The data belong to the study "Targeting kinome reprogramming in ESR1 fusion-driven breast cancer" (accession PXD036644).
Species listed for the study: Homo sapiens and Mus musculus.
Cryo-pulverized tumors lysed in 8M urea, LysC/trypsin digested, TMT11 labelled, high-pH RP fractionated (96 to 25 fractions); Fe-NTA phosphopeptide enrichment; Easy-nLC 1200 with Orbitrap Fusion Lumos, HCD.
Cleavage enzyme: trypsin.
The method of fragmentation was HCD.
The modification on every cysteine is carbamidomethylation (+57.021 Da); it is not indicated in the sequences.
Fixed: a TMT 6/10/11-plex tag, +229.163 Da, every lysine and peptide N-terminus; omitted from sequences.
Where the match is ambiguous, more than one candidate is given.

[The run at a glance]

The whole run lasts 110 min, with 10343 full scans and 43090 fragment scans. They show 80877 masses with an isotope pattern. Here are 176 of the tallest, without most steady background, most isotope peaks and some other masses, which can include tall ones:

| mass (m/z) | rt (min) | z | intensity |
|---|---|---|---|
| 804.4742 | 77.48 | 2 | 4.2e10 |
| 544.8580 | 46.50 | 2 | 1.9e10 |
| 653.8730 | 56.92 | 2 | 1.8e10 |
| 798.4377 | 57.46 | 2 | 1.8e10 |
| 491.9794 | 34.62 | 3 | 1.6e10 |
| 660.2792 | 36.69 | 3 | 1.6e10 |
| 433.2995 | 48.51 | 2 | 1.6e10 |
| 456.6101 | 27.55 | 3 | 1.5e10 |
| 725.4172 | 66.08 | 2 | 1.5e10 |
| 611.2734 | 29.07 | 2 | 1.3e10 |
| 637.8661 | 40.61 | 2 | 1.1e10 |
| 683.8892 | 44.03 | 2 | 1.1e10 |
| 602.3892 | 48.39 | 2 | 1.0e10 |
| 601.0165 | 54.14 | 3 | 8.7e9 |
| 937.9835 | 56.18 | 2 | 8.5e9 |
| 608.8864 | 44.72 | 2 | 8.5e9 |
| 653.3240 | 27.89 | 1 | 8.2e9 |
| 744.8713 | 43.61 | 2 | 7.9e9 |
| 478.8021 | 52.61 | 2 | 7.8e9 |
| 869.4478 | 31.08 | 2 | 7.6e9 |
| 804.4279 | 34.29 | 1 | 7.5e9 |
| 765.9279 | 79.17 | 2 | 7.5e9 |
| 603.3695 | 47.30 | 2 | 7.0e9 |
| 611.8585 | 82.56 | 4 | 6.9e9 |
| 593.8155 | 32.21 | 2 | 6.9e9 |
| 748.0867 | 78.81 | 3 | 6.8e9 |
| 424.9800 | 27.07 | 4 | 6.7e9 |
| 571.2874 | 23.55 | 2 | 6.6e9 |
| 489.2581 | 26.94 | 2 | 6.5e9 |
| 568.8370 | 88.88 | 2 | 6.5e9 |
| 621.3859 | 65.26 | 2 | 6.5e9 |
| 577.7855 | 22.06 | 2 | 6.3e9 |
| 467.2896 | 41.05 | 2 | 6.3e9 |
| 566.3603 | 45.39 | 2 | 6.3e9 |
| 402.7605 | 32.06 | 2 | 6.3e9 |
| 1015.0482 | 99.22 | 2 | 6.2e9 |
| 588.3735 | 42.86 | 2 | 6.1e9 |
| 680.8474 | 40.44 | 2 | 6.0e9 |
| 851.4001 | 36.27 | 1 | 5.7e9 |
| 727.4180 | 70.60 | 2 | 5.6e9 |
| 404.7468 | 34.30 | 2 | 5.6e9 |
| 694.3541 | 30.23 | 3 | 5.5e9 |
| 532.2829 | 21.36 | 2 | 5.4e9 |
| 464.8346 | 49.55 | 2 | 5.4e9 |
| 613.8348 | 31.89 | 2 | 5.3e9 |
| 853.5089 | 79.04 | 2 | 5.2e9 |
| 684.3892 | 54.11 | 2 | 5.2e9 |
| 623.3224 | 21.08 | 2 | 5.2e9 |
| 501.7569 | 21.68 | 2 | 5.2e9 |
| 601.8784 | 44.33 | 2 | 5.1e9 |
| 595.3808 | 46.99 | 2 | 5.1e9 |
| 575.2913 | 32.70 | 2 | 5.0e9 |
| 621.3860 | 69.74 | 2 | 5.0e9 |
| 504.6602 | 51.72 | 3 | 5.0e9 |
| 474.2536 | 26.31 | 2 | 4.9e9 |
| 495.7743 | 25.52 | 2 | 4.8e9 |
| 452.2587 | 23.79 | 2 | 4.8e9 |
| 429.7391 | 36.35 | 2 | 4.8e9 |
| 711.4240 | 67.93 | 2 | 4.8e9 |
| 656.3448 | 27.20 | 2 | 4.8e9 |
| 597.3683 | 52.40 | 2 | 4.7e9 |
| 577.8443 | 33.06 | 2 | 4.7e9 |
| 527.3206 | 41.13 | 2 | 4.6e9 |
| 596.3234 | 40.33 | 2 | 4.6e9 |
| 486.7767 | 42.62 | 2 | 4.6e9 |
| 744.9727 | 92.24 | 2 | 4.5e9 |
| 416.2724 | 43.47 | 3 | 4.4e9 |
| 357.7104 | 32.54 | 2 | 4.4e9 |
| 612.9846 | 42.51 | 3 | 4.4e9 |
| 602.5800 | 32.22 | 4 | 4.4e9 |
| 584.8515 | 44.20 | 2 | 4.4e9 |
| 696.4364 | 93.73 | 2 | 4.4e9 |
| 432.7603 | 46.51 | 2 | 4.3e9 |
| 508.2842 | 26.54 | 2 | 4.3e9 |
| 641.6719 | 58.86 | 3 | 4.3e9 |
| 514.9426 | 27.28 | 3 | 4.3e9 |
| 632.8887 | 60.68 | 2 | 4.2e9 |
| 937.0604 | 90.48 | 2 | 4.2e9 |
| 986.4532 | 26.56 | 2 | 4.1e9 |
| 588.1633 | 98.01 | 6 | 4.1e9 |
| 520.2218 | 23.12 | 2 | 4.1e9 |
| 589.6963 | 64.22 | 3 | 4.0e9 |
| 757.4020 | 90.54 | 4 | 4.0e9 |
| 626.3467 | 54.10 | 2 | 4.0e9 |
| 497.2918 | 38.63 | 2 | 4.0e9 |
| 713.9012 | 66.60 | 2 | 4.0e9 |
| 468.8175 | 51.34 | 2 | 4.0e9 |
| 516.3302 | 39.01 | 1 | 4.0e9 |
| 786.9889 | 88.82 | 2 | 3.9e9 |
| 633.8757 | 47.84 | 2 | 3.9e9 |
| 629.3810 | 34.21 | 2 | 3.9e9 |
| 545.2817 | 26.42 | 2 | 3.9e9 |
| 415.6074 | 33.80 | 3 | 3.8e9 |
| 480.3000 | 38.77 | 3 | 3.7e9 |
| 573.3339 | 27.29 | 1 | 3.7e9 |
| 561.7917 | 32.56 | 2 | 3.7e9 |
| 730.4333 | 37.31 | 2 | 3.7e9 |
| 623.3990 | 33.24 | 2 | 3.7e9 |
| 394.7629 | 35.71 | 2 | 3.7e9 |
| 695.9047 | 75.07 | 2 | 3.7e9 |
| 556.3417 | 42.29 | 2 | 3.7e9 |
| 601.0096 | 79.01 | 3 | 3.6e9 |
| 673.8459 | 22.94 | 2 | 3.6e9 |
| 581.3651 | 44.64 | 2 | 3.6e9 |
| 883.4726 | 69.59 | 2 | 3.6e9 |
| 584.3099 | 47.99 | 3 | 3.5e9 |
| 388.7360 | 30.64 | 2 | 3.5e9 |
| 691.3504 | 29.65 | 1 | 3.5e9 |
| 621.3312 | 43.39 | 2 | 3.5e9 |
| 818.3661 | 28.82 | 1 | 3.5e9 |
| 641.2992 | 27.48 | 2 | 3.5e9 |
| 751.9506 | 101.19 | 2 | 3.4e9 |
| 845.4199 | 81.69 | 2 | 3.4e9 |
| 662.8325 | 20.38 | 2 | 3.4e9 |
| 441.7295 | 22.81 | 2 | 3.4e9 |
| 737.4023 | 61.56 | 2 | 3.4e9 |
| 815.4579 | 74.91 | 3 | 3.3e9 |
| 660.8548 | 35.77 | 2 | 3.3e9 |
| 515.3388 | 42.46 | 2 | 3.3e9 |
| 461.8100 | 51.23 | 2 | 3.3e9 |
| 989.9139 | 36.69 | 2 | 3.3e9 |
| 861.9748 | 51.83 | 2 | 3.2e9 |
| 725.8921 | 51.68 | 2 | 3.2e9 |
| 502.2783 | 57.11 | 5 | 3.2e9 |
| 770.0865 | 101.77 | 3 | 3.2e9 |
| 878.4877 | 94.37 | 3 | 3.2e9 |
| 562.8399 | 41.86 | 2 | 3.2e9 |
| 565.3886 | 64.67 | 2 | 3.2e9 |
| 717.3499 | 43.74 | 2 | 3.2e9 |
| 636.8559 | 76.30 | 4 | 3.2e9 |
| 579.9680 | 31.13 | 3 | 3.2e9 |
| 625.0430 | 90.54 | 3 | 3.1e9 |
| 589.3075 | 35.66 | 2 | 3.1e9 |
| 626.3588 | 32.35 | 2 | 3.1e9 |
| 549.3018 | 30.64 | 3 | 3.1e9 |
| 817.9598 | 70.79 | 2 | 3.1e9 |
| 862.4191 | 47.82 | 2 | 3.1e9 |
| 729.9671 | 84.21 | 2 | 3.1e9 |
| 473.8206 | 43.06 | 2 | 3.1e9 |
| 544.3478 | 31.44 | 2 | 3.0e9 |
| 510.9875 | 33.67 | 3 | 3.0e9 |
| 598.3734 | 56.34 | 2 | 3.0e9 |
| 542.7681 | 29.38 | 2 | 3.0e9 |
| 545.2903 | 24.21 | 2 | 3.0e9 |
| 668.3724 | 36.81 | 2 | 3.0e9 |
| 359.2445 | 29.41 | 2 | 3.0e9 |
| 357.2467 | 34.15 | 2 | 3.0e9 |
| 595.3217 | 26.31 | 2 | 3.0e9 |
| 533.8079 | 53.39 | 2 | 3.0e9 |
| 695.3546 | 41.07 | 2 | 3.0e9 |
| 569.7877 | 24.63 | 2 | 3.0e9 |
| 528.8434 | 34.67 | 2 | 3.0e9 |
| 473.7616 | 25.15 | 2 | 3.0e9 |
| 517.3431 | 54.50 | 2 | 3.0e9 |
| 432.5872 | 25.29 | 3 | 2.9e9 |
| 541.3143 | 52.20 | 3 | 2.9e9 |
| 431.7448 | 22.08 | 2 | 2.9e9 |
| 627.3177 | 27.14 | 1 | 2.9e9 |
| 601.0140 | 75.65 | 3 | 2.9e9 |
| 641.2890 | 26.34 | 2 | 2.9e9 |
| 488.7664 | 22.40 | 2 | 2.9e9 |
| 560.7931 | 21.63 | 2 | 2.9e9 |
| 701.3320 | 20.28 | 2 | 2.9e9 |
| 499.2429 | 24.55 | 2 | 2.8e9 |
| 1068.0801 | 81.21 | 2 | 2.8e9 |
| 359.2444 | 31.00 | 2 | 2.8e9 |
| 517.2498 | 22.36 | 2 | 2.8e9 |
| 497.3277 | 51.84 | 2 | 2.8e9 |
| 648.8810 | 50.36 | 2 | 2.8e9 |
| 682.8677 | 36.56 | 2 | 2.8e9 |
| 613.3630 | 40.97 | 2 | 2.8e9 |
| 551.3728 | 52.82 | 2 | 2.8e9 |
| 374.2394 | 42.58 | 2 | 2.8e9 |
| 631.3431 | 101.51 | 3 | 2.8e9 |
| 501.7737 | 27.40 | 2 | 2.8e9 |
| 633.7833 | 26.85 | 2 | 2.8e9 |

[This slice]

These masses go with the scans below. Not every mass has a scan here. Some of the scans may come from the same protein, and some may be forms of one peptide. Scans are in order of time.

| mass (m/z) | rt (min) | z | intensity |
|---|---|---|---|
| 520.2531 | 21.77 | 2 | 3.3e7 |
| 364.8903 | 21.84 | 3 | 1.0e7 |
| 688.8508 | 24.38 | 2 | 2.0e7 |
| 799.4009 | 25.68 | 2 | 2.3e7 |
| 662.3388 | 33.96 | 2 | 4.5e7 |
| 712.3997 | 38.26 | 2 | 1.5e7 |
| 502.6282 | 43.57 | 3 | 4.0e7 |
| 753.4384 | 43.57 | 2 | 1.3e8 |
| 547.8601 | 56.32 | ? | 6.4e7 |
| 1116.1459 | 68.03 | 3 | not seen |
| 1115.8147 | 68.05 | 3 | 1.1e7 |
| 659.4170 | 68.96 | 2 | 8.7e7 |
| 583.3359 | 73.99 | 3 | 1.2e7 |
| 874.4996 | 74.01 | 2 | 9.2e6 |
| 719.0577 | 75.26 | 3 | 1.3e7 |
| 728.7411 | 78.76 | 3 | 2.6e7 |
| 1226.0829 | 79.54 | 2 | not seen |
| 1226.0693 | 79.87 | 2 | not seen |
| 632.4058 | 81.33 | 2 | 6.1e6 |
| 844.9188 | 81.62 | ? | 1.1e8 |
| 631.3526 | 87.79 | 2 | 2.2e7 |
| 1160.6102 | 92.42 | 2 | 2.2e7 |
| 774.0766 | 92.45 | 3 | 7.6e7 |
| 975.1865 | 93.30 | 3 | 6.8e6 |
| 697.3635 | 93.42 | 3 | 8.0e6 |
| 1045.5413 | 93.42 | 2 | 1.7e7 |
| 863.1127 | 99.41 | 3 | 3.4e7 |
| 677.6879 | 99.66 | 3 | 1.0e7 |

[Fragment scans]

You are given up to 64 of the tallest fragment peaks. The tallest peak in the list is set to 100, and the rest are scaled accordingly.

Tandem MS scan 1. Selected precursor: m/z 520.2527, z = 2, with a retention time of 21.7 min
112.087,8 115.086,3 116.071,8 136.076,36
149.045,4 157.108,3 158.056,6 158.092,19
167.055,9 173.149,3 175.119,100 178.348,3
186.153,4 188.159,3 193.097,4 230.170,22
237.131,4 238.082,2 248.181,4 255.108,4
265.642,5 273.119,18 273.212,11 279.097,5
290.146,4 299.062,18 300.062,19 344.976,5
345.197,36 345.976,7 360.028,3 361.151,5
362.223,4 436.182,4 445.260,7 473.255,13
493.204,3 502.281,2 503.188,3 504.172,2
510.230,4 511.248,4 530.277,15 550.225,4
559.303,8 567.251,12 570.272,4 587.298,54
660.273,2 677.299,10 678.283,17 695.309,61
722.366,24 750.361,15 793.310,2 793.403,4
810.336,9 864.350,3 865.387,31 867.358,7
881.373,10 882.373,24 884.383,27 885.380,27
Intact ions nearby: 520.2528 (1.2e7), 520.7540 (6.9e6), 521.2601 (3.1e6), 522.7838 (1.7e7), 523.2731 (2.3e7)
Plausible peptides:
1. DQGYGDR (0.70)
Peak labels:
112.087,R-NH3 immonium
136.076,Y immonium
157.108,y1-H2O
158.092,y1-NH3
175.119,y1
230.170,whole tag
273.119,y2-NH3
290.146,y2
345.197,b1
445.260,a2
473.255,b2
493.204,y4-NH3
502.281,a3
510.230,y4
511.248,prec-H2O 2+
530.277,b3
550.225,y5-NH3
567.251,y5
677.299,y6-H2O
678.283,y6-NH3
695.309,y6
722.366,a5
750.361,b5
865.387,b6

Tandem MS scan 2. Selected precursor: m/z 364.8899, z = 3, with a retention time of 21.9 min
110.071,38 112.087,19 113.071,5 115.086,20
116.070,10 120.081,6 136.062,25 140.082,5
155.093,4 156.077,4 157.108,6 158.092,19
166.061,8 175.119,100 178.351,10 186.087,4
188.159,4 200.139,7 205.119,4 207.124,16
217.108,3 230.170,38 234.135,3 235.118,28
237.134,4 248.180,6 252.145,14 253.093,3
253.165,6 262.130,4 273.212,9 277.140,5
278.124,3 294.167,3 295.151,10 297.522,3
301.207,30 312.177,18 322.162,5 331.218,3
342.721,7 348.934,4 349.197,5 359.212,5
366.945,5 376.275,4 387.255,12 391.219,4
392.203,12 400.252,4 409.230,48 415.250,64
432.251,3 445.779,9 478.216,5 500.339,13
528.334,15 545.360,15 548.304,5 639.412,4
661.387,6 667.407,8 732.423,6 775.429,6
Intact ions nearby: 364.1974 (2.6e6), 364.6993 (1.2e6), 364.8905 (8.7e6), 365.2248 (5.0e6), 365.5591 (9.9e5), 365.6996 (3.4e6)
Plausible peptides:
1. ANLRPHR (0.80)
2. ANIRPHR (0.15)
The I/L forms fit the peaks equally well.
Peak labels under the best match:
110.071,H immonium
112.087,R-NH3 immonium
157.108,y1-H2O
158.092,y1-NH3
175.119,y1
205.119,y3 2+
207.124,internal PH-CO
230.170,whole tag
235.118,internal PH
273.212,a1
294.167,y2-H2O
295.151,y2-NH3
301.207,b1
312.177,y2
342.721,b4 2+
359.212,prec-NH3 3+
387.255,a2
391.219,y3-H2O
392.203,y3-NH3
409.230,y3
415.250,b2
500.339,a3
528.334,b3
548.304,y4-NH3
661.387,y5-NH3
667.407,b4-NH3
775.429,y6-NH3

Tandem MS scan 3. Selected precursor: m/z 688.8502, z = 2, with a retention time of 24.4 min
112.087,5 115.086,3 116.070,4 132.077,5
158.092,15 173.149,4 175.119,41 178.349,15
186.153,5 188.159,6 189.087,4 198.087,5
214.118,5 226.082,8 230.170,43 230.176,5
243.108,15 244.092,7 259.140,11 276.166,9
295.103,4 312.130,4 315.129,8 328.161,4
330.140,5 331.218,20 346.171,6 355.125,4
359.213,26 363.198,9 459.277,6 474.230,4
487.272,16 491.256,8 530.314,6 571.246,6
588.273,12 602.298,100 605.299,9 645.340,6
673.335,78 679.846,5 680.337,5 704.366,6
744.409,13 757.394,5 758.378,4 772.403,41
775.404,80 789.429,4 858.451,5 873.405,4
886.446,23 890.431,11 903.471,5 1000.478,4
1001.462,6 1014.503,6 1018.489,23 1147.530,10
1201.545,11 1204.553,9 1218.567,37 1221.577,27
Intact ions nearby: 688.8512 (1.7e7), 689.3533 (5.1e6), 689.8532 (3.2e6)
Plausible peptides:
1. EQDAVNQSTR (0.99)
Peak labels:
112.087,R-NH3 immonium
158.092,y1-NH3
175.119,y1
189.087,internal ST
214.118,internal VN
230.170,whole tag
243.108,internal NQ
244.092,internal QD
259.140,y2-NH3
276.166,y2
312.130,internal NQS-H2O
315.129,internal QDA
330.140,internal NQS
331.218,a1
346.171,y3-NH3
359.213,b1
363.198,y3
459.277,a2
474.230,y4-NH3
487.272,b2
491.256,y4
588.273,y5-NH3
602.298,b3
605.299,y5
645.340,a4
673.335,b4
679.846,prec-H2O 2+
680.337,prec-NH3 2+
704.366,y6
744.409,a5
757.394,y7-H2O
758.378,y7-NH3
772.403,b5
775.404,y7
858.451,a6
873.405,y8-NH3
886.446,b6
890.431,y8
1000.478,y9-H2O
1001.462,y9-NH3
1014.503,b7
1018.489,y9

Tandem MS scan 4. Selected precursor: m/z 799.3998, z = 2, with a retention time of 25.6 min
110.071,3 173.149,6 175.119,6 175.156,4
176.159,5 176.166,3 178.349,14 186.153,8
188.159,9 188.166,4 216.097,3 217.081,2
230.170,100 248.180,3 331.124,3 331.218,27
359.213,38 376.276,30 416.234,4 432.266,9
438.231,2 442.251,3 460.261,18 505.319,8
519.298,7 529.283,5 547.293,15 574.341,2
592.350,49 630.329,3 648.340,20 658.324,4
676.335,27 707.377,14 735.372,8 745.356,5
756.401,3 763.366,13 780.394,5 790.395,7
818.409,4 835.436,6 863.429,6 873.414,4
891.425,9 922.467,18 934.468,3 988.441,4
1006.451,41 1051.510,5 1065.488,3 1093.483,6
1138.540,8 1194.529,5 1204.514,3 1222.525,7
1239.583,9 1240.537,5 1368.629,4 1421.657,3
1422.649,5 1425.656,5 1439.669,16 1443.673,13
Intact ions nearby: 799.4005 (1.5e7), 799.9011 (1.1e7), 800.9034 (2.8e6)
Plausible peptides:
1. ETSESQDSEK (0.99)
Peak labels:
216.097,internal SQ
217.081,internal SE
230.170,whole tag
331.124,internal SQD
331.218,a1
359.213,b1
376.276,y1
432.266,a2
442.251,b2-H2O
460.261,b2
505.319,y2
519.298,a3
529.283,b3-H2O
547.293,b3
574.341,y3-H2O
592.350,y3
648.340,a4
658.324,b4-H2O
676.335,b4
707.377,y4
735.372,a5
745.356,b5-H2O
763.366,b5
790.395,prec-H2O 2+
818.409,y5-NH3
835.436,y5
863.429,a6
873.414,b6-H2O
891.425,b6
922.467,y6
988.441,b7-H2O
1006.451,b7
1051.510,y7
1065.488,a8
1093.483,b8
1138.540,y8
1194.529,a9
1204.514,b9-H2O
1222.525,b9
1239.583,y9

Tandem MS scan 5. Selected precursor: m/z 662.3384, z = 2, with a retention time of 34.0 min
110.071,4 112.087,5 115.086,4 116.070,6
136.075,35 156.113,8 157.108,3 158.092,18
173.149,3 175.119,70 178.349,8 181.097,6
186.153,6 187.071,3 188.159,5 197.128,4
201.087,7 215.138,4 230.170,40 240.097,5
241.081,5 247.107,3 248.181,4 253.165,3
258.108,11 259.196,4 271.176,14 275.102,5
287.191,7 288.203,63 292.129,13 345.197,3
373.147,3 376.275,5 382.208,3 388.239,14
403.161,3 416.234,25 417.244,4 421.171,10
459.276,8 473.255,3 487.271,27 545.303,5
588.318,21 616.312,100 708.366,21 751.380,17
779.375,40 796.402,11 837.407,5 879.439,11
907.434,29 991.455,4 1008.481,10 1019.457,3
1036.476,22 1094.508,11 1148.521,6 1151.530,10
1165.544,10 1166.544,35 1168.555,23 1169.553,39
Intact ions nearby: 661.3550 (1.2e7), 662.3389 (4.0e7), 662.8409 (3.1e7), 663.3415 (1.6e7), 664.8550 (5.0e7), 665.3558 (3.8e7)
Plausible peptides:
1. GEAEYQEIR (0.99)
Peak labels:
112.087,R-NH3 immonium
136.075,Y immonium
157.108,y1-H2O
158.092,y1-NH3
175.119,y1
201.087,internal EA
230.170,whole tag
240.097,internal QE-H2O
258.108,internal QE
259.196,a1
271.176,y2-NH3
287.191,b1
288.203,y2
292.129,internal YQ
388.239,a2
403.161,internal EYQ-H2O
416.234,b2
417.244,y3
421.171,internal EYQ
459.276,a3
487.271,b3
545.303,y4
588.318,a4
616.312,b4
708.366,y5
751.380,a5
779.375,b5
837.407,y6
879.439,a6
907.434,b6
1008.481,a7
1019.457,b7-NH3
1036.476,b7

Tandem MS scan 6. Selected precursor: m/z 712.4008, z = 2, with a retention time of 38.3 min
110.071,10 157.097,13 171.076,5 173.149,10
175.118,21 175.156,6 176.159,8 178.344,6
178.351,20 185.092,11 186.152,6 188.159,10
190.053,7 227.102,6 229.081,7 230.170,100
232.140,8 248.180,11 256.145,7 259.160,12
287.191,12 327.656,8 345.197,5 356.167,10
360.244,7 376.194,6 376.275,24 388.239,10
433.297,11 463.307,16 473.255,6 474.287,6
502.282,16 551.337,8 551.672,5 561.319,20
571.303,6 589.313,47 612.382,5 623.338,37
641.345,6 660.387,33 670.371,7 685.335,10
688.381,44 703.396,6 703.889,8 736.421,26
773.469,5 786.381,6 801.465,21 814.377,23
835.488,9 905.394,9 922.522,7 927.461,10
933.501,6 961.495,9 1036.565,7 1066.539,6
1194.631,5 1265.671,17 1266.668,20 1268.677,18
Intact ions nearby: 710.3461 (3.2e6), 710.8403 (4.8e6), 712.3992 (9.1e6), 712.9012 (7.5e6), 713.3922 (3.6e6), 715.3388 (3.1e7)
Plausible peptides:
1. GTNSVICSK (0.99)
Peak labels:
230.170,whole tag
287.191,b1
360.244,a2
376.275,y1
388.239,b2
463.307,y2
474.287,a3
502.282,b3
561.319,a4
571.303,b4-H2O
589.313,b4
623.338,y3
660.387,a5
670.371,b5-H2O
688.381,b5
703.396,prec-H2O 2+
703.889,prec-NH3 2+
736.421,y4
773.469,a6
801.465,b6
835.488,y5
922.522,y6
933.501,a7
961.495,b7
1036.565,y7

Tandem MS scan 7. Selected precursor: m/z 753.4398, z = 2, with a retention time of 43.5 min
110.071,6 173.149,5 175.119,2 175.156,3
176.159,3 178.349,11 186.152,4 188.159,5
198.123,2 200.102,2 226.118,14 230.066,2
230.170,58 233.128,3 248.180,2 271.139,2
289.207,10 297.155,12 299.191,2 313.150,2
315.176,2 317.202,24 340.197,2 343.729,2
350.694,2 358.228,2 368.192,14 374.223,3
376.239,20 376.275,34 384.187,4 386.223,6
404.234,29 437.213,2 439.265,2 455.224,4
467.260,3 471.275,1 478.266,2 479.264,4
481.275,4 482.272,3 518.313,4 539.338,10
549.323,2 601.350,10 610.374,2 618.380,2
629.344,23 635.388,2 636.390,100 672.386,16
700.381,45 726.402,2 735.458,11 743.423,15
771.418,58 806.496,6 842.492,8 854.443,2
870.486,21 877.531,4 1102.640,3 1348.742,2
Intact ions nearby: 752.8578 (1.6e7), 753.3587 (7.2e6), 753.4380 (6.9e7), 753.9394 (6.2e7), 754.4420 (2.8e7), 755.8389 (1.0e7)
Plausible peptides:
1. SSPQAAVPYK (0.99)
Peak labels:
198.123,internal PQ-CO
200.102,internal QA
226.118,internal PQ
230.170,whole tag
271.139,internal QAA
289.207,a1
297.155,internal PQA
313.150,internal SPQ
317.202,b1
368.192,internal PQAA
376.239,a2
376.275,y1
384.187,internal SPQA
386.223,b2-H2O
404.234,b2
439.265,y6 2+
467.260,internal PQAAV
539.338,y2
601.350,a4
618.380,y3-H2O
629.344,b4
636.390,y3
672.386,a5
700.381,b5
735.458,y4
743.423,a6
771.418,b6
806.496,y5
842.492,a7
870.486,b7
877.531,y6
1102.640,y8

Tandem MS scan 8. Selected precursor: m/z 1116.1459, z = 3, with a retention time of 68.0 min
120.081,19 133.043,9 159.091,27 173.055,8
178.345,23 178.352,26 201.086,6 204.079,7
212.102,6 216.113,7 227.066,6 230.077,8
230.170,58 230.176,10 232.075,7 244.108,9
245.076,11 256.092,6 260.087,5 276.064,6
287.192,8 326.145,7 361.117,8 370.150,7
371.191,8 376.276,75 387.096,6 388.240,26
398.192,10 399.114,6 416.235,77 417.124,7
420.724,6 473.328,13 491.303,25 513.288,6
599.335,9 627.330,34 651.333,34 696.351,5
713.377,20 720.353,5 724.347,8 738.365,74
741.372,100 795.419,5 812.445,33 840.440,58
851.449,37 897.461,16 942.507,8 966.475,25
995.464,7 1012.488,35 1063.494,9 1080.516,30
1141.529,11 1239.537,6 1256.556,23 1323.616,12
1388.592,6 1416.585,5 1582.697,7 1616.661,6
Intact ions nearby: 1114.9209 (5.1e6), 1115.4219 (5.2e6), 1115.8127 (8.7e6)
Plausible peptides:
1. GEPNNVGDEDCAEFSGDGWNDLSCDK as its M+1 isotope (0.99)
Peak labels:
120.081,F immonium
133.043,C(cam) immonium
159.091,W immonium
173.055,internal GD
201.086,internal AE
204.079,internal CA-CO
212.102,internal PN
216.113,internal GW-CO
227.066,internal DE-H2O
230.077,internal ND
230.170,whole tag
232.075,internal CA
244.108,internal GW
245.076,internal DE
260.087,internal SGD
276.064,internal DC
287.192,b1
326.145,internal PNN
361.117,internal CAE
376.276,y1
388.240,a2
416.235,b2
417.124,internal GDED
491.303,y2
513.288,b3
599.335,a4
627.330,b4
651.333,y3
713.377,a5
720.353,y4-H2O
724.347,b5-NH3
738.365,y4
741.372,b5
812.445,a6
840.440,b6
851.449,y5
897.461,b7
966.475,y6
995.464,b8-NH3
1012.488,b8
1063.494,y7-NH3
1080.516,y7
1141.529,b9
1239.537,b10-NH3
1256.556,b10
1323.616,y9
1388.592,a11
1416.585,b11
1582.697,y12
1616.661,b13

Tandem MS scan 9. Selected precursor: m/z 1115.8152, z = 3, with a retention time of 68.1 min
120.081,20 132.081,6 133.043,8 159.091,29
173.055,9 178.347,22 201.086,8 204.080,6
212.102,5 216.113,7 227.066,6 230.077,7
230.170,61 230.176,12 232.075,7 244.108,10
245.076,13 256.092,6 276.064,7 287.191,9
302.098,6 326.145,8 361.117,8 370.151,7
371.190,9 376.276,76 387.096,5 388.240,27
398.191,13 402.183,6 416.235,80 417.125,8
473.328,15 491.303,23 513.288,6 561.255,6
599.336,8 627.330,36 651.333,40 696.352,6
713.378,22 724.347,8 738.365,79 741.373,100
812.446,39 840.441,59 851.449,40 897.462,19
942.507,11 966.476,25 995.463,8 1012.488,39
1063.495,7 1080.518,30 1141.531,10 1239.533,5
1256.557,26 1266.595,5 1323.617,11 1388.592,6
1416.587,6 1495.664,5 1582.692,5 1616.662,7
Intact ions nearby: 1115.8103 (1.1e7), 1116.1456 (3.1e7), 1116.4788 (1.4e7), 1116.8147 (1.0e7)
Plausible peptides:
1. GEPNNVGDEDCAEFSGDGWNDLSCDK (0.99)
Peak labels:
120.081,F immonium
133.043,C(cam) immonium
159.091,W immonium
173.055,internal GD
201.086,internal AE
204.080,internal CA-CO
212.102,internal PN
216.113,internal GW-CO
227.066,internal DE-H2O
230.077,internal ND
230.170,whole tag
232.075,internal CA
244.108,internal GW
245.076,internal DE
276.064,internal DC
287.191,b1
302.098,internal GDE
326.145,internal PNN
361.117,internal CAE
376.276,y1
388.240,a2
416.235,b2
417.125,internal GDED
491.303,y2
513.288,b3
599.336,a4
627.330,b4
651.333,y3
713.378,a5
724.347,b5-NH3
738.365,y4
741.373,b5
812.446,a6
840.441,b6
851.449,y5
897.462,b7
966.476,y6
995.463,b8-NH3
1012.488,b8
1063.495,y7-NH3
1080.518,y7
1141.531,b9
1239.533,b10-NH3
1256.557,b10
1266.595,y8
1323.617,y9
1388.592,a11
1416.587,b11
1495.664,y11
1582.692,y12
1616.662,b13

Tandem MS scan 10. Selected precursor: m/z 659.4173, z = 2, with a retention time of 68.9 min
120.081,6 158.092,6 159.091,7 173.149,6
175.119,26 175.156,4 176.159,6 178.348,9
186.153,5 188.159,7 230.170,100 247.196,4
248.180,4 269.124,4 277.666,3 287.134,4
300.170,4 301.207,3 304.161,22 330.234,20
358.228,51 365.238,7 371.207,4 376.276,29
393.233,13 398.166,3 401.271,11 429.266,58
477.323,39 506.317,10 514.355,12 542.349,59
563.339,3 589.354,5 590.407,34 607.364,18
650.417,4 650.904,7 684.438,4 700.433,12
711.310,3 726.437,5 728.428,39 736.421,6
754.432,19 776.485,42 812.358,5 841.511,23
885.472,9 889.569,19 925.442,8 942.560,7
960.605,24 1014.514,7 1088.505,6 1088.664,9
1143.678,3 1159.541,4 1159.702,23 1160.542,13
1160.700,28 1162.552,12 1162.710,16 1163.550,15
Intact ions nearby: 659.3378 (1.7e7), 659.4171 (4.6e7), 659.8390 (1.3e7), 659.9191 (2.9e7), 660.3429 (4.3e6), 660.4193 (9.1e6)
Plausible peptides:
1. QALWLTK (0.99)
Peak labels:
159.091,W immonium
230.170,whole tag
300.170,internal LW
330.234,a1
358.228,b1
371.207,internal ALW
376.276,y1
401.271,a2
429.266,b2
477.323,y2
514.355,a3
542.349,b3
590.407,y3
650.417,prec-H2O 2+
650.904,prec-NH3 2+
700.433,a4
728.428,b4
776.485,y4
841.511,b5
889.569,y5
942.560,b6
960.605,y6
Looks chimeric with: YLTFMEER, charge 2, m/z 659.34; its peaks: y1 175.119, y2 304.161, b2 506.317, b3 607.364, y5 711.310, b4 754.432, y6 812.358, b5 885.472, y7 925.442, b6 1014.514

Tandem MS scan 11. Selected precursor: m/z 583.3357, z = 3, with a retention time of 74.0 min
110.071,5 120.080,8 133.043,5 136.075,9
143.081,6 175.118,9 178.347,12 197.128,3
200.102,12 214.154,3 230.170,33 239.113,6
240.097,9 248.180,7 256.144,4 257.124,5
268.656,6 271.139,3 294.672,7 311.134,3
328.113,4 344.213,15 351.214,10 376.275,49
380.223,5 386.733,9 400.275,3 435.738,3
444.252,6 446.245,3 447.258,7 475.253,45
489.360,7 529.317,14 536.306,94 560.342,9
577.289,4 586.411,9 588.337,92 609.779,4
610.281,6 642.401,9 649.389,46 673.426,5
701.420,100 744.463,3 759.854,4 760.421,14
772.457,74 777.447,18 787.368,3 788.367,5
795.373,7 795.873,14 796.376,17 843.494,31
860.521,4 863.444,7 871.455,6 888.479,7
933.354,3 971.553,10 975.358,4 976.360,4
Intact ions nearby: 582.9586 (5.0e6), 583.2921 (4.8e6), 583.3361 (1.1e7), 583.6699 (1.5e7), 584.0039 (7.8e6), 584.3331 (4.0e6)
Plausible peptides:
1. NMLLAAQQLCK (0.99)
Peak labels:
133.043,C(cam) immonium
143.081,internal AA
200.102,internal AQ
230.170,whole tag
257.124,internal QQ
268.656,y2 2+
271.139,internal AAQ
344.213,b1
376.275,y1
447.258,a2
475.253,b2
536.306,y2
560.342,a3
588.337,b3
649.389,y3
673.426,a4
701.420,b4
744.463,a5
760.421,y4-NH3
772.457,b5
777.447,y4
843.494,b6
888.479,y5-NH3
971.553,b7

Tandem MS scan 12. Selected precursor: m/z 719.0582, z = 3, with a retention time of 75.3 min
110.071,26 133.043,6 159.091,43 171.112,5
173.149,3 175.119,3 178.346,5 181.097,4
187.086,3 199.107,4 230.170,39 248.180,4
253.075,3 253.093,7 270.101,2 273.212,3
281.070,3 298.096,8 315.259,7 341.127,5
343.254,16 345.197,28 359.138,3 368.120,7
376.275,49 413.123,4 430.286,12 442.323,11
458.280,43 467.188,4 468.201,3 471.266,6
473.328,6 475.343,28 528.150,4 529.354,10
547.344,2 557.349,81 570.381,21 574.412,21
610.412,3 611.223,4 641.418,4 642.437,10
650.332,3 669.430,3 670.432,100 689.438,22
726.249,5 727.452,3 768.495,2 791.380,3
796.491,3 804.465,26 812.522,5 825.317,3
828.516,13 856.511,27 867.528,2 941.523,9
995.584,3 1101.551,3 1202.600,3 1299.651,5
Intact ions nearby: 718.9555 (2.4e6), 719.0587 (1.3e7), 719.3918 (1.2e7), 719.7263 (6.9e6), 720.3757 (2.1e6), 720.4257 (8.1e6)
Plausible peptides:
1. DIVLWPTCHDDVVK (0.99)
Peak labels:
110.071,H immonium
133.043,C(cam) immonium
159.091,W immonium
171.112,internal PT-CO
181.097,internal PT-H2O
199.107,internal PT
230.170,whole tag
253.093,internal HD
270.101,internal CH-CO
298.096,internal CH
341.127,internal PTC-H2O
345.197,b1
359.138,internal PTC
368.120,internal HDD
376.275,y1
413.123,internal CHD
430.286,a2
458.280,b2
467.188,internal HDDV
471.266,y6 2+
475.343,y2
528.150,internal CHDD
529.354,a3
557.349,b3
574.412,y3
611.223,internal PTCHD
642.437,a4
650.332,y9 2+
670.432,b4
689.438,y4
726.249,internal PTCHDD
791.380,b11 2+
804.465,y5
828.516,a5
856.511,b5
941.523,y6
1101.551,y7
1202.600,y8
1299.651,y9

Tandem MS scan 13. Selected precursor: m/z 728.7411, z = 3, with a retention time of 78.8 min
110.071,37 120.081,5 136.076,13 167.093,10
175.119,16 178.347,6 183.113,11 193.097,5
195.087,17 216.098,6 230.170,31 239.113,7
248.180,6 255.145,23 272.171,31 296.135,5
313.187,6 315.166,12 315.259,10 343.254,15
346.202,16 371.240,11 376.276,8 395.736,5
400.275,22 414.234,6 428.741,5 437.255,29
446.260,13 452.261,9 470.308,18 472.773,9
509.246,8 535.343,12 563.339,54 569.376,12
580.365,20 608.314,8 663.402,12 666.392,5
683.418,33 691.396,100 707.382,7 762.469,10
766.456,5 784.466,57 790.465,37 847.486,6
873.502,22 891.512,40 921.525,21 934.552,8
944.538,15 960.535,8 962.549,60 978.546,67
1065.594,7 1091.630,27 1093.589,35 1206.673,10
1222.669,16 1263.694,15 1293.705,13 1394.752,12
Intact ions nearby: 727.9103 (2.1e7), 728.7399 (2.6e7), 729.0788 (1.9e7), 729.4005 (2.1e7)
Plausible peptides:
1. IGYQVTAMIGHTNVVVPR (0.99)
Peak labels:
110.071,H immonium
136.076,Y immonium
167.093,internal GH-CO
175.119,y1
195.087,internal GH
216.098,internal TN
230.170,whole tag
239.113,internal HT
255.145,y2-NH3
272.171,y2
296.135,internal GHT
313.187,internal NVV
315.166,internal TNV
315.259,a1
343.254,b1
371.240,y3
400.275,b2
414.234,internal TNVV
452.261,y8-H2O 2+
470.308,y4
535.343,a3
563.339,b3
569.376,y5
663.402,a4
666.392,y6-NH3
683.418,y6
691.396,b4
762.469,a5
766.456,y7-H2O
784.466,y7
790.465,b5
873.502,b6-H2O
891.512,b6
921.525,y8
934.552,a7
944.538,b7-H2O
960.535,y9-H2O
962.549,b7
978.546,y9
1065.594,a8
1091.630,y10
1093.589,b8
1206.673,b9
1222.669,y11
1263.694,b10
1293.705,y12
1394.752,y13

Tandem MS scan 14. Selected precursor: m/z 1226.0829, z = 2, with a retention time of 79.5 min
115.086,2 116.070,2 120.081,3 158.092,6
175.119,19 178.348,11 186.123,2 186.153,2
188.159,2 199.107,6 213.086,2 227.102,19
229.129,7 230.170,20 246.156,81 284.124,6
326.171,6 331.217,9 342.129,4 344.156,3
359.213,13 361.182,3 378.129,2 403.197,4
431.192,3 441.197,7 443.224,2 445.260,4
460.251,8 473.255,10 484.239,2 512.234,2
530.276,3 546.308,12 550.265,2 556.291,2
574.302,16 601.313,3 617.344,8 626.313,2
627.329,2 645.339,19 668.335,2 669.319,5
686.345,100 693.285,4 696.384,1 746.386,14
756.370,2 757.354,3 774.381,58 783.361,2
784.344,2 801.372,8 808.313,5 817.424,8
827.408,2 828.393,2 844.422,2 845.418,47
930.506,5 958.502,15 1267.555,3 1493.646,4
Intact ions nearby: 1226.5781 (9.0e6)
Plausible peptides:
1. ENTAEALPEGFFDDPEVDAR (0.90)
Peak labels:
120.081,F immonium
158.092,y1-NH3
175.119,y1
199.107,internal PE-CO
213.086,internal DP
227.102,internal PE
229.129,y2-NH3
230.170,whole tag
246.156,y2
284.124,internal PEG
326.171,internal PEV
331.217,a1
342.129,internal DPE
344.156,y3-NH3
359.213,b1
361.182,y3
378.129,internal FDD
431.192,internal PEGF
441.197,internal DPEV
443.224,y4-NH3
445.260,a2
460.251,y4
473.255,b2
512.234,internal PEVDA
546.308,a3
556.291,b3-H2O
574.302,b3
617.344,a4
627.329,b4-H2O
645.339,b4
668.335,y6-H2O
669.319,y6-NH3
686.345,y6
693.285,internal PEGFFD
746.386,a5
756.370,b5-H2O
757.354,b5-NH3
774.381,b5
783.361,y7-H2O
784.344,y7-NH3
801.372,y7
817.424,a6
827.408,b6-H2O
828.393,b6-NH3
845.418,b6
930.506,a7
958.502,b7
1267.555,y11
1493.646,y13

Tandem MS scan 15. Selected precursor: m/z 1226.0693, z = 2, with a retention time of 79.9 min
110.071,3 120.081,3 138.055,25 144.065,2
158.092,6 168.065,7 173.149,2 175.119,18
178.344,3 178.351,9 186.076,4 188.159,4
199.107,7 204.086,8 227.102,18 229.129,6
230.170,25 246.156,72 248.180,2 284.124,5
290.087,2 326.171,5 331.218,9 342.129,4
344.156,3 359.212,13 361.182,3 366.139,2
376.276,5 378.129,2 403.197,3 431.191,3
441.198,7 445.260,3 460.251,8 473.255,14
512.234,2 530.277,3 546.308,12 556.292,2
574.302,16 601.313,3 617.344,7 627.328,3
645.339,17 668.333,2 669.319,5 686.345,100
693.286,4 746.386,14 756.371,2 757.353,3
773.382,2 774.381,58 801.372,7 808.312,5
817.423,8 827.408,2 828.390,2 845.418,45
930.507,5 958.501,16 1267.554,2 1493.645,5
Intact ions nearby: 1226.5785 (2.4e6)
The same precursor as scan 14 and at about the same time. The peaks in common include that scan's y1, y2, y3, y4, y6, y7, y11 and y13.
Plausible peptides:
1. ENTAEALPEGFFDDPEVDAR (0.90)
Peak labels:
120.081,F immonium
158.092,y1-NH3
175.119,y1
199.107,internal PE-CO
227.102,internal PE
229.129,y2-NH3
230.170,whole tag
246.156,y2
284.124,internal PEG
326.171,internal PEV
331.218,a1
342.129,internal DPE
344.156,y3-NH3
359.212,b1
361.182,y3
378.129,internal FDD
431.191,internal PEGF
441.198,internal DPEV
445.260,a2
460.251,y4
473.255,b2
512.234,internal PEVDA
546.308,a3
556.292,b3-H2O
574.302,b3
617.344,a4
627.328,b4-H2O
645.339,b4
668.333,y6-H2O
669.319,y6-NH3
686.345,y6
693.286,internal PEGFFD
746.386,a5
756.371,b5-H2O
757.353,b5-NH3
774.381,b5
801.372,y7
817.423,a6
827.408,b6-H2O
828.390,b6-NH3
845.418,b6
930.507,a7
958.501,b7
1267.554,y11
1493.645,y13

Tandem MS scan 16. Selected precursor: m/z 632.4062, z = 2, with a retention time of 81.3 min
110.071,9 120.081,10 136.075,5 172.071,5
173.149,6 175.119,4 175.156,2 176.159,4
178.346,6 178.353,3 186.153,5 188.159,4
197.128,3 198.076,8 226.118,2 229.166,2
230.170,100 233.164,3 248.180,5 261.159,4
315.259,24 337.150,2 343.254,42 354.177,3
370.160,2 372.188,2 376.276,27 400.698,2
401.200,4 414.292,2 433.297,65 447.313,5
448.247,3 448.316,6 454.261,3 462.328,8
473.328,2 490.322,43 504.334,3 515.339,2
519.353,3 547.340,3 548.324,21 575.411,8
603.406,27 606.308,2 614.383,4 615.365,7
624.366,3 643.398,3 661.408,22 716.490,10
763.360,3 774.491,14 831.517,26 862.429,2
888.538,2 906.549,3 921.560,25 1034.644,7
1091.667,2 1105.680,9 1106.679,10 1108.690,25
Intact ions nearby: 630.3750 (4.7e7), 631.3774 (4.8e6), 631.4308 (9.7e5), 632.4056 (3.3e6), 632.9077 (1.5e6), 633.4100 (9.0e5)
Plausible peptides:
1. LFIIDGK (0.99)
Peak labels:
120.081,F immonium
230.170,whole tag
233.164,internal FI-CO
261.159,internal FI
315.259,a1
343.254,b1
376.276,y1
433.297,y2
462.328,a2
490.322,b2
548.324,y3
575.411,a3
603.406,b3
643.398,y4-H2O
661.408,y4
716.490,b4
774.491,y5
831.517,b5
888.538,b6
921.560,y6

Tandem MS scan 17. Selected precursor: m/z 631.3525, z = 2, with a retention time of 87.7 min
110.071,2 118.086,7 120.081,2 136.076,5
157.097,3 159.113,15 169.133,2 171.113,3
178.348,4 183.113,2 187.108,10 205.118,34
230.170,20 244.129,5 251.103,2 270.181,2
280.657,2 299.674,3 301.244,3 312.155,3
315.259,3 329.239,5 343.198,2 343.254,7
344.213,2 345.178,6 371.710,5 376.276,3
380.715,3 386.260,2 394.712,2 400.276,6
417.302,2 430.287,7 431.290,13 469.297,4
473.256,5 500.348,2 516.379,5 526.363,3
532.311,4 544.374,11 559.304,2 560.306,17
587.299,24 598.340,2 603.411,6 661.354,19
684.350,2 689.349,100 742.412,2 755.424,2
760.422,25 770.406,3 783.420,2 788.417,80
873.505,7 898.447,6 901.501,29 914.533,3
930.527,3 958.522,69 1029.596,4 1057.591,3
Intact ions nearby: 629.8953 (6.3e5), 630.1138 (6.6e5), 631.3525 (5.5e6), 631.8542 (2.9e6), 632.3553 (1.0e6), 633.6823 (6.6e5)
Plausible peptides:
1. LGCEVLGVSV (0.99)
Peak labels:
118.086,y1
157.097,internal GV
171.113,internal LG
187.108,y2-H2O
205.118,y2
230.170,whole tag
244.129,internal GVS
270.181,internal VLG
315.259,a1
343.198,y4-H2O
343.254,b1
400.276,b2
532.311,a3
560.306,b3
661.354,a4
689.349,b4
760.422,a5
770.406,b5-H2O
788.417,b5
873.505,a6
901.501,b6
930.527,a7
958.522,b7
1029.596,a8
1057.591,b8

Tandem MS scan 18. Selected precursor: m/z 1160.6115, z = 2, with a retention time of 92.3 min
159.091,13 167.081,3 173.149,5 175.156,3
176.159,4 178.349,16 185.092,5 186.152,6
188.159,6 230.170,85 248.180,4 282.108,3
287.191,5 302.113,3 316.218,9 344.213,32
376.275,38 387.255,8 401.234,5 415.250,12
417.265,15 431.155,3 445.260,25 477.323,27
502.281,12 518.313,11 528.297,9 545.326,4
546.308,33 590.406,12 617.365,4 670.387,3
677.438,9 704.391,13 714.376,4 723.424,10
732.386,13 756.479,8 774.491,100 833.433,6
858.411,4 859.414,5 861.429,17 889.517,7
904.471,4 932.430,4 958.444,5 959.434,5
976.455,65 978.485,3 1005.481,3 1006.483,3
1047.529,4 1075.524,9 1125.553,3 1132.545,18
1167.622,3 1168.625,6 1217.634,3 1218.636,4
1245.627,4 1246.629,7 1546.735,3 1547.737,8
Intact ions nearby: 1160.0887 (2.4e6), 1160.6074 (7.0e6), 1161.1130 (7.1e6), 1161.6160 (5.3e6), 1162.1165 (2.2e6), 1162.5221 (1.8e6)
Plausible peptides:
1. NTTWEDVGLWDPSLTK (0.99)
Peak labels:
159.091,W immonium
167.081,internal PS-H2O
185.092,internal PS
230.170,whole tag
302.113,internal WD
316.218,a1
344.213,b1
376.275,y1
417.265,a2
431.155,internal WED
445.260,b2
477.323,y2
518.313,a3
528.297,b3-H2O
546.308,b3
590.406,y3
677.438,y4
704.391,a4
714.376,b4-H2O
732.386,b4
756.479,y5-H2O
774.491,y5
833.433,a5
861.429,b5
889.517,y6
958.444,b6-H2O
959.434,b6-NH3
976.455,b6
1047.529,a7
1075.524,b7
1132.545,b8
1217.634,a9
1218.636,a9 13C
1245.627,b9
1546.735,b11

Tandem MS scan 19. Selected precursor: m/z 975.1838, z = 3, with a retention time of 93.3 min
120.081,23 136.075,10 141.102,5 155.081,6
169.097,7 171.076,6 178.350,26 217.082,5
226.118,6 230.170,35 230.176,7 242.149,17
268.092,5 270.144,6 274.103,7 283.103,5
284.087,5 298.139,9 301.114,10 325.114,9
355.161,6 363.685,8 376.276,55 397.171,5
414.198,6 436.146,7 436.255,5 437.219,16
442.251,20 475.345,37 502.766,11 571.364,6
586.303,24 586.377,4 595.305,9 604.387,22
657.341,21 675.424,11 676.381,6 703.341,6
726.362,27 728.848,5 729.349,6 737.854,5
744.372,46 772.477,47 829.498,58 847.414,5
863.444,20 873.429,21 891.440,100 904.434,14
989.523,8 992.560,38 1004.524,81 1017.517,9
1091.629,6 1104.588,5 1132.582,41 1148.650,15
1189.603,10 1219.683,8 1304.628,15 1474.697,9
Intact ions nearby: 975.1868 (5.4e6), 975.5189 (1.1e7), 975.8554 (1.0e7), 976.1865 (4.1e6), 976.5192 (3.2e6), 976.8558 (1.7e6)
Plausible peptides:
1. PDGSASFLQGDTSVLAGVYGPAEVK (0.99)
Peak labels:
120.081,F immonium
136.075,Y immonium
141.102,internal PA-CO
155.081,internal GP
169.097,internal PA
217.082,internal DT
226.118,internal GPA
230.170,whole tag
242.149,internal LQ
274.103,internal GDT
298.139,internal PAE
301.114,internal QGD
355.161,internal GPAE
376.276,y1
414.198,internal LQGD
442.251,b2
475.345,y2
586.303,b4
586.377,y3-H2O
604.387,y3
657.341,b5
675.424,y4
726.362,b6-H2O
744.372,b6
772.477,y5
829.498,y6
863.444,a7
873.429,b7-H2O
891.440,b7
992.560,y7
1004.524,b8
1091.629,y8
1104.588,a9
1132.582,b9
1148.650,y9
1189.603,b10
1219.683,y10
1304.628,b11
1474.697,b13-H2O

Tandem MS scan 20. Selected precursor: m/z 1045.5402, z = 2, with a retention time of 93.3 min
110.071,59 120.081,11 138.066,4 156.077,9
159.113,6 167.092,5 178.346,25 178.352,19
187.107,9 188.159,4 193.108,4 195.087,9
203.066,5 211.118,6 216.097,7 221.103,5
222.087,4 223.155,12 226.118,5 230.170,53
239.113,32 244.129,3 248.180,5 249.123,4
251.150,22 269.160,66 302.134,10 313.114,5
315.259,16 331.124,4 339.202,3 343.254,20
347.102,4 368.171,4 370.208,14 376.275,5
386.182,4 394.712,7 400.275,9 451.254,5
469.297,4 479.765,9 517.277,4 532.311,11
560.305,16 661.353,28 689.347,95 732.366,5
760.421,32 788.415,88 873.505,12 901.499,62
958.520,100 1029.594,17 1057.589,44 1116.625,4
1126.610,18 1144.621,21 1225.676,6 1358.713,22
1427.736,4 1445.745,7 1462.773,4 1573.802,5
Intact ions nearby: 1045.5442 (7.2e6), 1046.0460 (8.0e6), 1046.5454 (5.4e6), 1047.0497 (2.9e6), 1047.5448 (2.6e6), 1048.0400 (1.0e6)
Relative to scan 17, this peptide measures about 828.38 Da heavier. Shared peaks include that scan's b1, b2, b3, b4, b5, b6, b7 and b8.
Plausible peptides:
1. LGCEVLGVSVDSQFTHL (0.99)
Peak labels:
110.071,H immonium
120.081,F immonium
159.113,internal VS-CO
187.107,internal VS
203.066,internal DS
211.118,internal TH-CO
216.097,internal SQ
221.103,internal TH-H2O
226.118,internal GVS-H2O
230.170,whole tag
239.113,internal TH
244.129,internal GVS
249.123,internal FT
251.150,y2-H2O
269.160,y2
302.134,internal SVD
313.114,internal DSQ-H2O
315.259,a1
331.124,internal DSQ
343.254,b1
347.102,internal GCE
368.171,internal FTH-H2O
370.208,y3
386.182,internal FTH
400.275,b2
517.277,y4
532.311,a3
560.305,b3
661.353,a4
689.347,b4
732.366,y6
760.421,a5
788.415,b5
873.505,a6
901.499,b6
958.520,b7
1029.594,a8
1057.589,b8
1116.625,a9
1126.610,b9-H2O
1144.621,b9
1225.676,b10-H2O
1358.713,b11
1427.736,b12-H2O
1445.745,b12
1573.802,b13

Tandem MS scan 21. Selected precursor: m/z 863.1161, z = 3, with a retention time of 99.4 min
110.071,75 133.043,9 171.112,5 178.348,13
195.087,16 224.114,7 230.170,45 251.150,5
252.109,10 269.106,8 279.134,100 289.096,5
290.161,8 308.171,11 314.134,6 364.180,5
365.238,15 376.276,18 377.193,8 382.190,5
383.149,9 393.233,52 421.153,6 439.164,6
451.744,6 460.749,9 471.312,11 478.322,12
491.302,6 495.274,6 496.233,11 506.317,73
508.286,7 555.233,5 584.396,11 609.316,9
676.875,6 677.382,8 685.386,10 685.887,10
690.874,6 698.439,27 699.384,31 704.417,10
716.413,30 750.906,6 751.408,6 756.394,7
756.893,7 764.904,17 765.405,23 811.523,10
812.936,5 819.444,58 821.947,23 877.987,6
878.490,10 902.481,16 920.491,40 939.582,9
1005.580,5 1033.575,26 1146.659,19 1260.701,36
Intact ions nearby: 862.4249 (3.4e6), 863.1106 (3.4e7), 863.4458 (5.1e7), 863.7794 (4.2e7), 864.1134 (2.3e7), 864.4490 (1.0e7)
Plausible peptides:
1. YLPTDTLLNHMLIHGLSCPY (0.90)
Peak labels:
110.071,H immonium
133.043,C(cam) immonium
171.112,internal GL
195.087,internal HG
224.114,internal NH-CO
230.170,whole tag
251.150,internal IH
252.109,internal NH
269.106,internal HM
279.134,y2
308.171,internal IHG
314.134,internal PTD
365.238,a1
382.190,internal HML
383.149,internal NHM
393.233,b1
421.153,y3-H2O
439.164,y3
478.322,a2
495.274,internal HMLI
496.233,internal LNHM
506.317,b2
690.874,b10-NH3 2+
699.384,b10 2+
704.417,b4
756.394,b11-NH3 2+
756.893,b11-NH3 2+ 13C
764.904,b11 2+
765.405,b11 2+ 13C
812.936,b12-NH3 2+
819.444,b5
877.987,b13 2+
878.490,b13 2+ 13C
902.481,b6-H2O
920.491,b6
1005.580,a7
1033.575,b7
1146.659,b8
1260.701,b9

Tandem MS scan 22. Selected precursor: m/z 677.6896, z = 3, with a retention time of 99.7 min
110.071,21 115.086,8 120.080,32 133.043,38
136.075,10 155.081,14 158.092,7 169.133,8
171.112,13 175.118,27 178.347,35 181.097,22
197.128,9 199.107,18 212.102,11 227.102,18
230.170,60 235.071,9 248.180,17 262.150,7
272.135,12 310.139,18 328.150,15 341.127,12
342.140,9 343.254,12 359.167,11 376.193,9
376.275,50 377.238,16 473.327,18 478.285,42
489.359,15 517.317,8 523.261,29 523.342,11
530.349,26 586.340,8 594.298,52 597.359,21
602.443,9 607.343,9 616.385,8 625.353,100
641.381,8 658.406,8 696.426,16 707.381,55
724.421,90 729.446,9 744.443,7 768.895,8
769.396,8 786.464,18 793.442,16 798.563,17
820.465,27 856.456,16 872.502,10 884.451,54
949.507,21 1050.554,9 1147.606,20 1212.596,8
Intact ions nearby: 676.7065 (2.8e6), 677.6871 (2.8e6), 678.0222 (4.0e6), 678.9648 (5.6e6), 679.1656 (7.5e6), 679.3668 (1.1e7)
Plausible peptides:
1. FTFVCPTEIIAFSNR (0.99)
Peak labels:
120.080,F immonium
133.043,C(cam) immonium
158.092,y1-NH3
171.112,internal PT-CO
175.118,y1
181.097,internal PT-H2O
199.107,internal PT
230.170,whole tag
272.135,y2-NH3
310.139,internal PTE-H2O
328.150,internal PTE
359.167,y3-NH3
376.193,y3
377.238,b1
478.285,b2
523.261,y4
594.298,y5
597.359,a3
607.343,b3-H2O
625.353,b3
696.426,a4
707.381,y6
724.421,b4
820.465,y7
856.456,a5
884.451,b5
949.507,y8
1050.554,y9
1147.606,y10

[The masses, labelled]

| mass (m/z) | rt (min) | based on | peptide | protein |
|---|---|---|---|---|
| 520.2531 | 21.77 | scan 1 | DQGYGDR (uncertain) | - |
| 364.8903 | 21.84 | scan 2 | ANLRPHR (I or L uncertain) | MRPL37 (or a close relative) |
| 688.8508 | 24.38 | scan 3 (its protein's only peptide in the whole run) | EQDAVNQSTR | Eef2k (rests on one peptide) |
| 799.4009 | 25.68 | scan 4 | ETSESQDSEK | MRPS31 |
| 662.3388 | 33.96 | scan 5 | GEAEYQEIR | NECTIN1 |
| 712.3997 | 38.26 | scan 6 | GTNSVICSK | MRPS31 |
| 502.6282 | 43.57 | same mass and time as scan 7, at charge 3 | SSPQAAVPYK | ADNP |
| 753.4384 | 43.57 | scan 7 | SSPQAAVPYK | ADNP |
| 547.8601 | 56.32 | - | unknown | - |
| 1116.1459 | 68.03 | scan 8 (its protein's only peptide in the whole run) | GEPNNVGDEDCAEFSGDGWNDLSCDK as its M+1 isotope | Cd209d (rests on one peptide) |
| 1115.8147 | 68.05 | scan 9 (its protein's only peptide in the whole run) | GEPNNVGDEDCAEFSGDGWNDLSCDK | Cd209d (rests on one peptide) |
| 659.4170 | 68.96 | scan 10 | QALWLTK | MRPL37 |
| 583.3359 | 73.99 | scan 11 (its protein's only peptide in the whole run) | NMLLAAQQLCK | TFAP2C (rests on one peptide) |
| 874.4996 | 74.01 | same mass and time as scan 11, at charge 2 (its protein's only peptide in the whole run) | NMLLAAQQLCK | TFAP2C (rests on one peptide) |
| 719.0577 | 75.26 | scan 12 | DIVLWPTCHDDVVK | AGPS |
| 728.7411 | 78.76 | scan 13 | IGYQVTAMIGHTNVVVPR | ADNP |
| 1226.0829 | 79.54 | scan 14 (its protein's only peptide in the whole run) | ENTAEALPEGFFDDPEVDAR | ZNF830 (rests on one peptide) |
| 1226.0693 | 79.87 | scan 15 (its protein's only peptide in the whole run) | ENTAEALPEGFFDDPEVDAR | ZNF830 (rests on one peptide) |
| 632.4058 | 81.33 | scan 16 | LFIIDGK | PRDX2 |
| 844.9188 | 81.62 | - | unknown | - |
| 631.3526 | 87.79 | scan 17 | LGCEVLGVSV | PRDX2 |
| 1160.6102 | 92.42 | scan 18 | NTTWEDVGLWDPSLTK | ADNP |
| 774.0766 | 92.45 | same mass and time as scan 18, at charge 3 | NTTWEDVGLWDPSLTK | ADNP |
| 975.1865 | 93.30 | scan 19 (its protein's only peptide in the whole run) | PDGSASFLQGDTSVLAGVYGPAEVK | EXOSC5 (rests on one peptide) |
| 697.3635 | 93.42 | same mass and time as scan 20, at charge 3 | LGCEVLGVSVDSQFTHL | PRDX2 |
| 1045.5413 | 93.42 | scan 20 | LGCEVLGVSVDSQFTHL | PRDX2 |
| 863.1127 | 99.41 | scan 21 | YLPTDTLLNHMLIHGLSCPY | ADNP |
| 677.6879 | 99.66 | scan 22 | FTFVCPTEIIAFSNR | PRDX2 |

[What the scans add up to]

- Scans 2 and 10: 2 peptides of Large ribosomal subunit protein mL37 (MRPL37, Q9BZE1, Homo sapiens). These scans cover residues 119-125 and 297-303 of its 423 residues. 1 of the peptides could also come from a close relative.
- Scans 4 and 6: 2 peptides of Small ribosomal subunit protein mS31 (MRPS31, Q92665, Homo sapiens). These scans cover residues 61-69 and 83-92 of its 395 residues.
- Scans 7, 13, 18 and 21: 4 peptides of Activity-dependent neuroprotector homeobox protein (ADNP, Q9H2P0, Homo sapiens). These scans cover residues 50-65, 247-264, 497-516 and 607-616 of its 1102 residues.
- Scans 16, 17, 20 and 22: 4 peptides of Peroxiredoxin-2 (PRDX2, P32119, Homo sapiens). These scans cover residues 47-61, 68-84 and 129-135 of its 198 residues.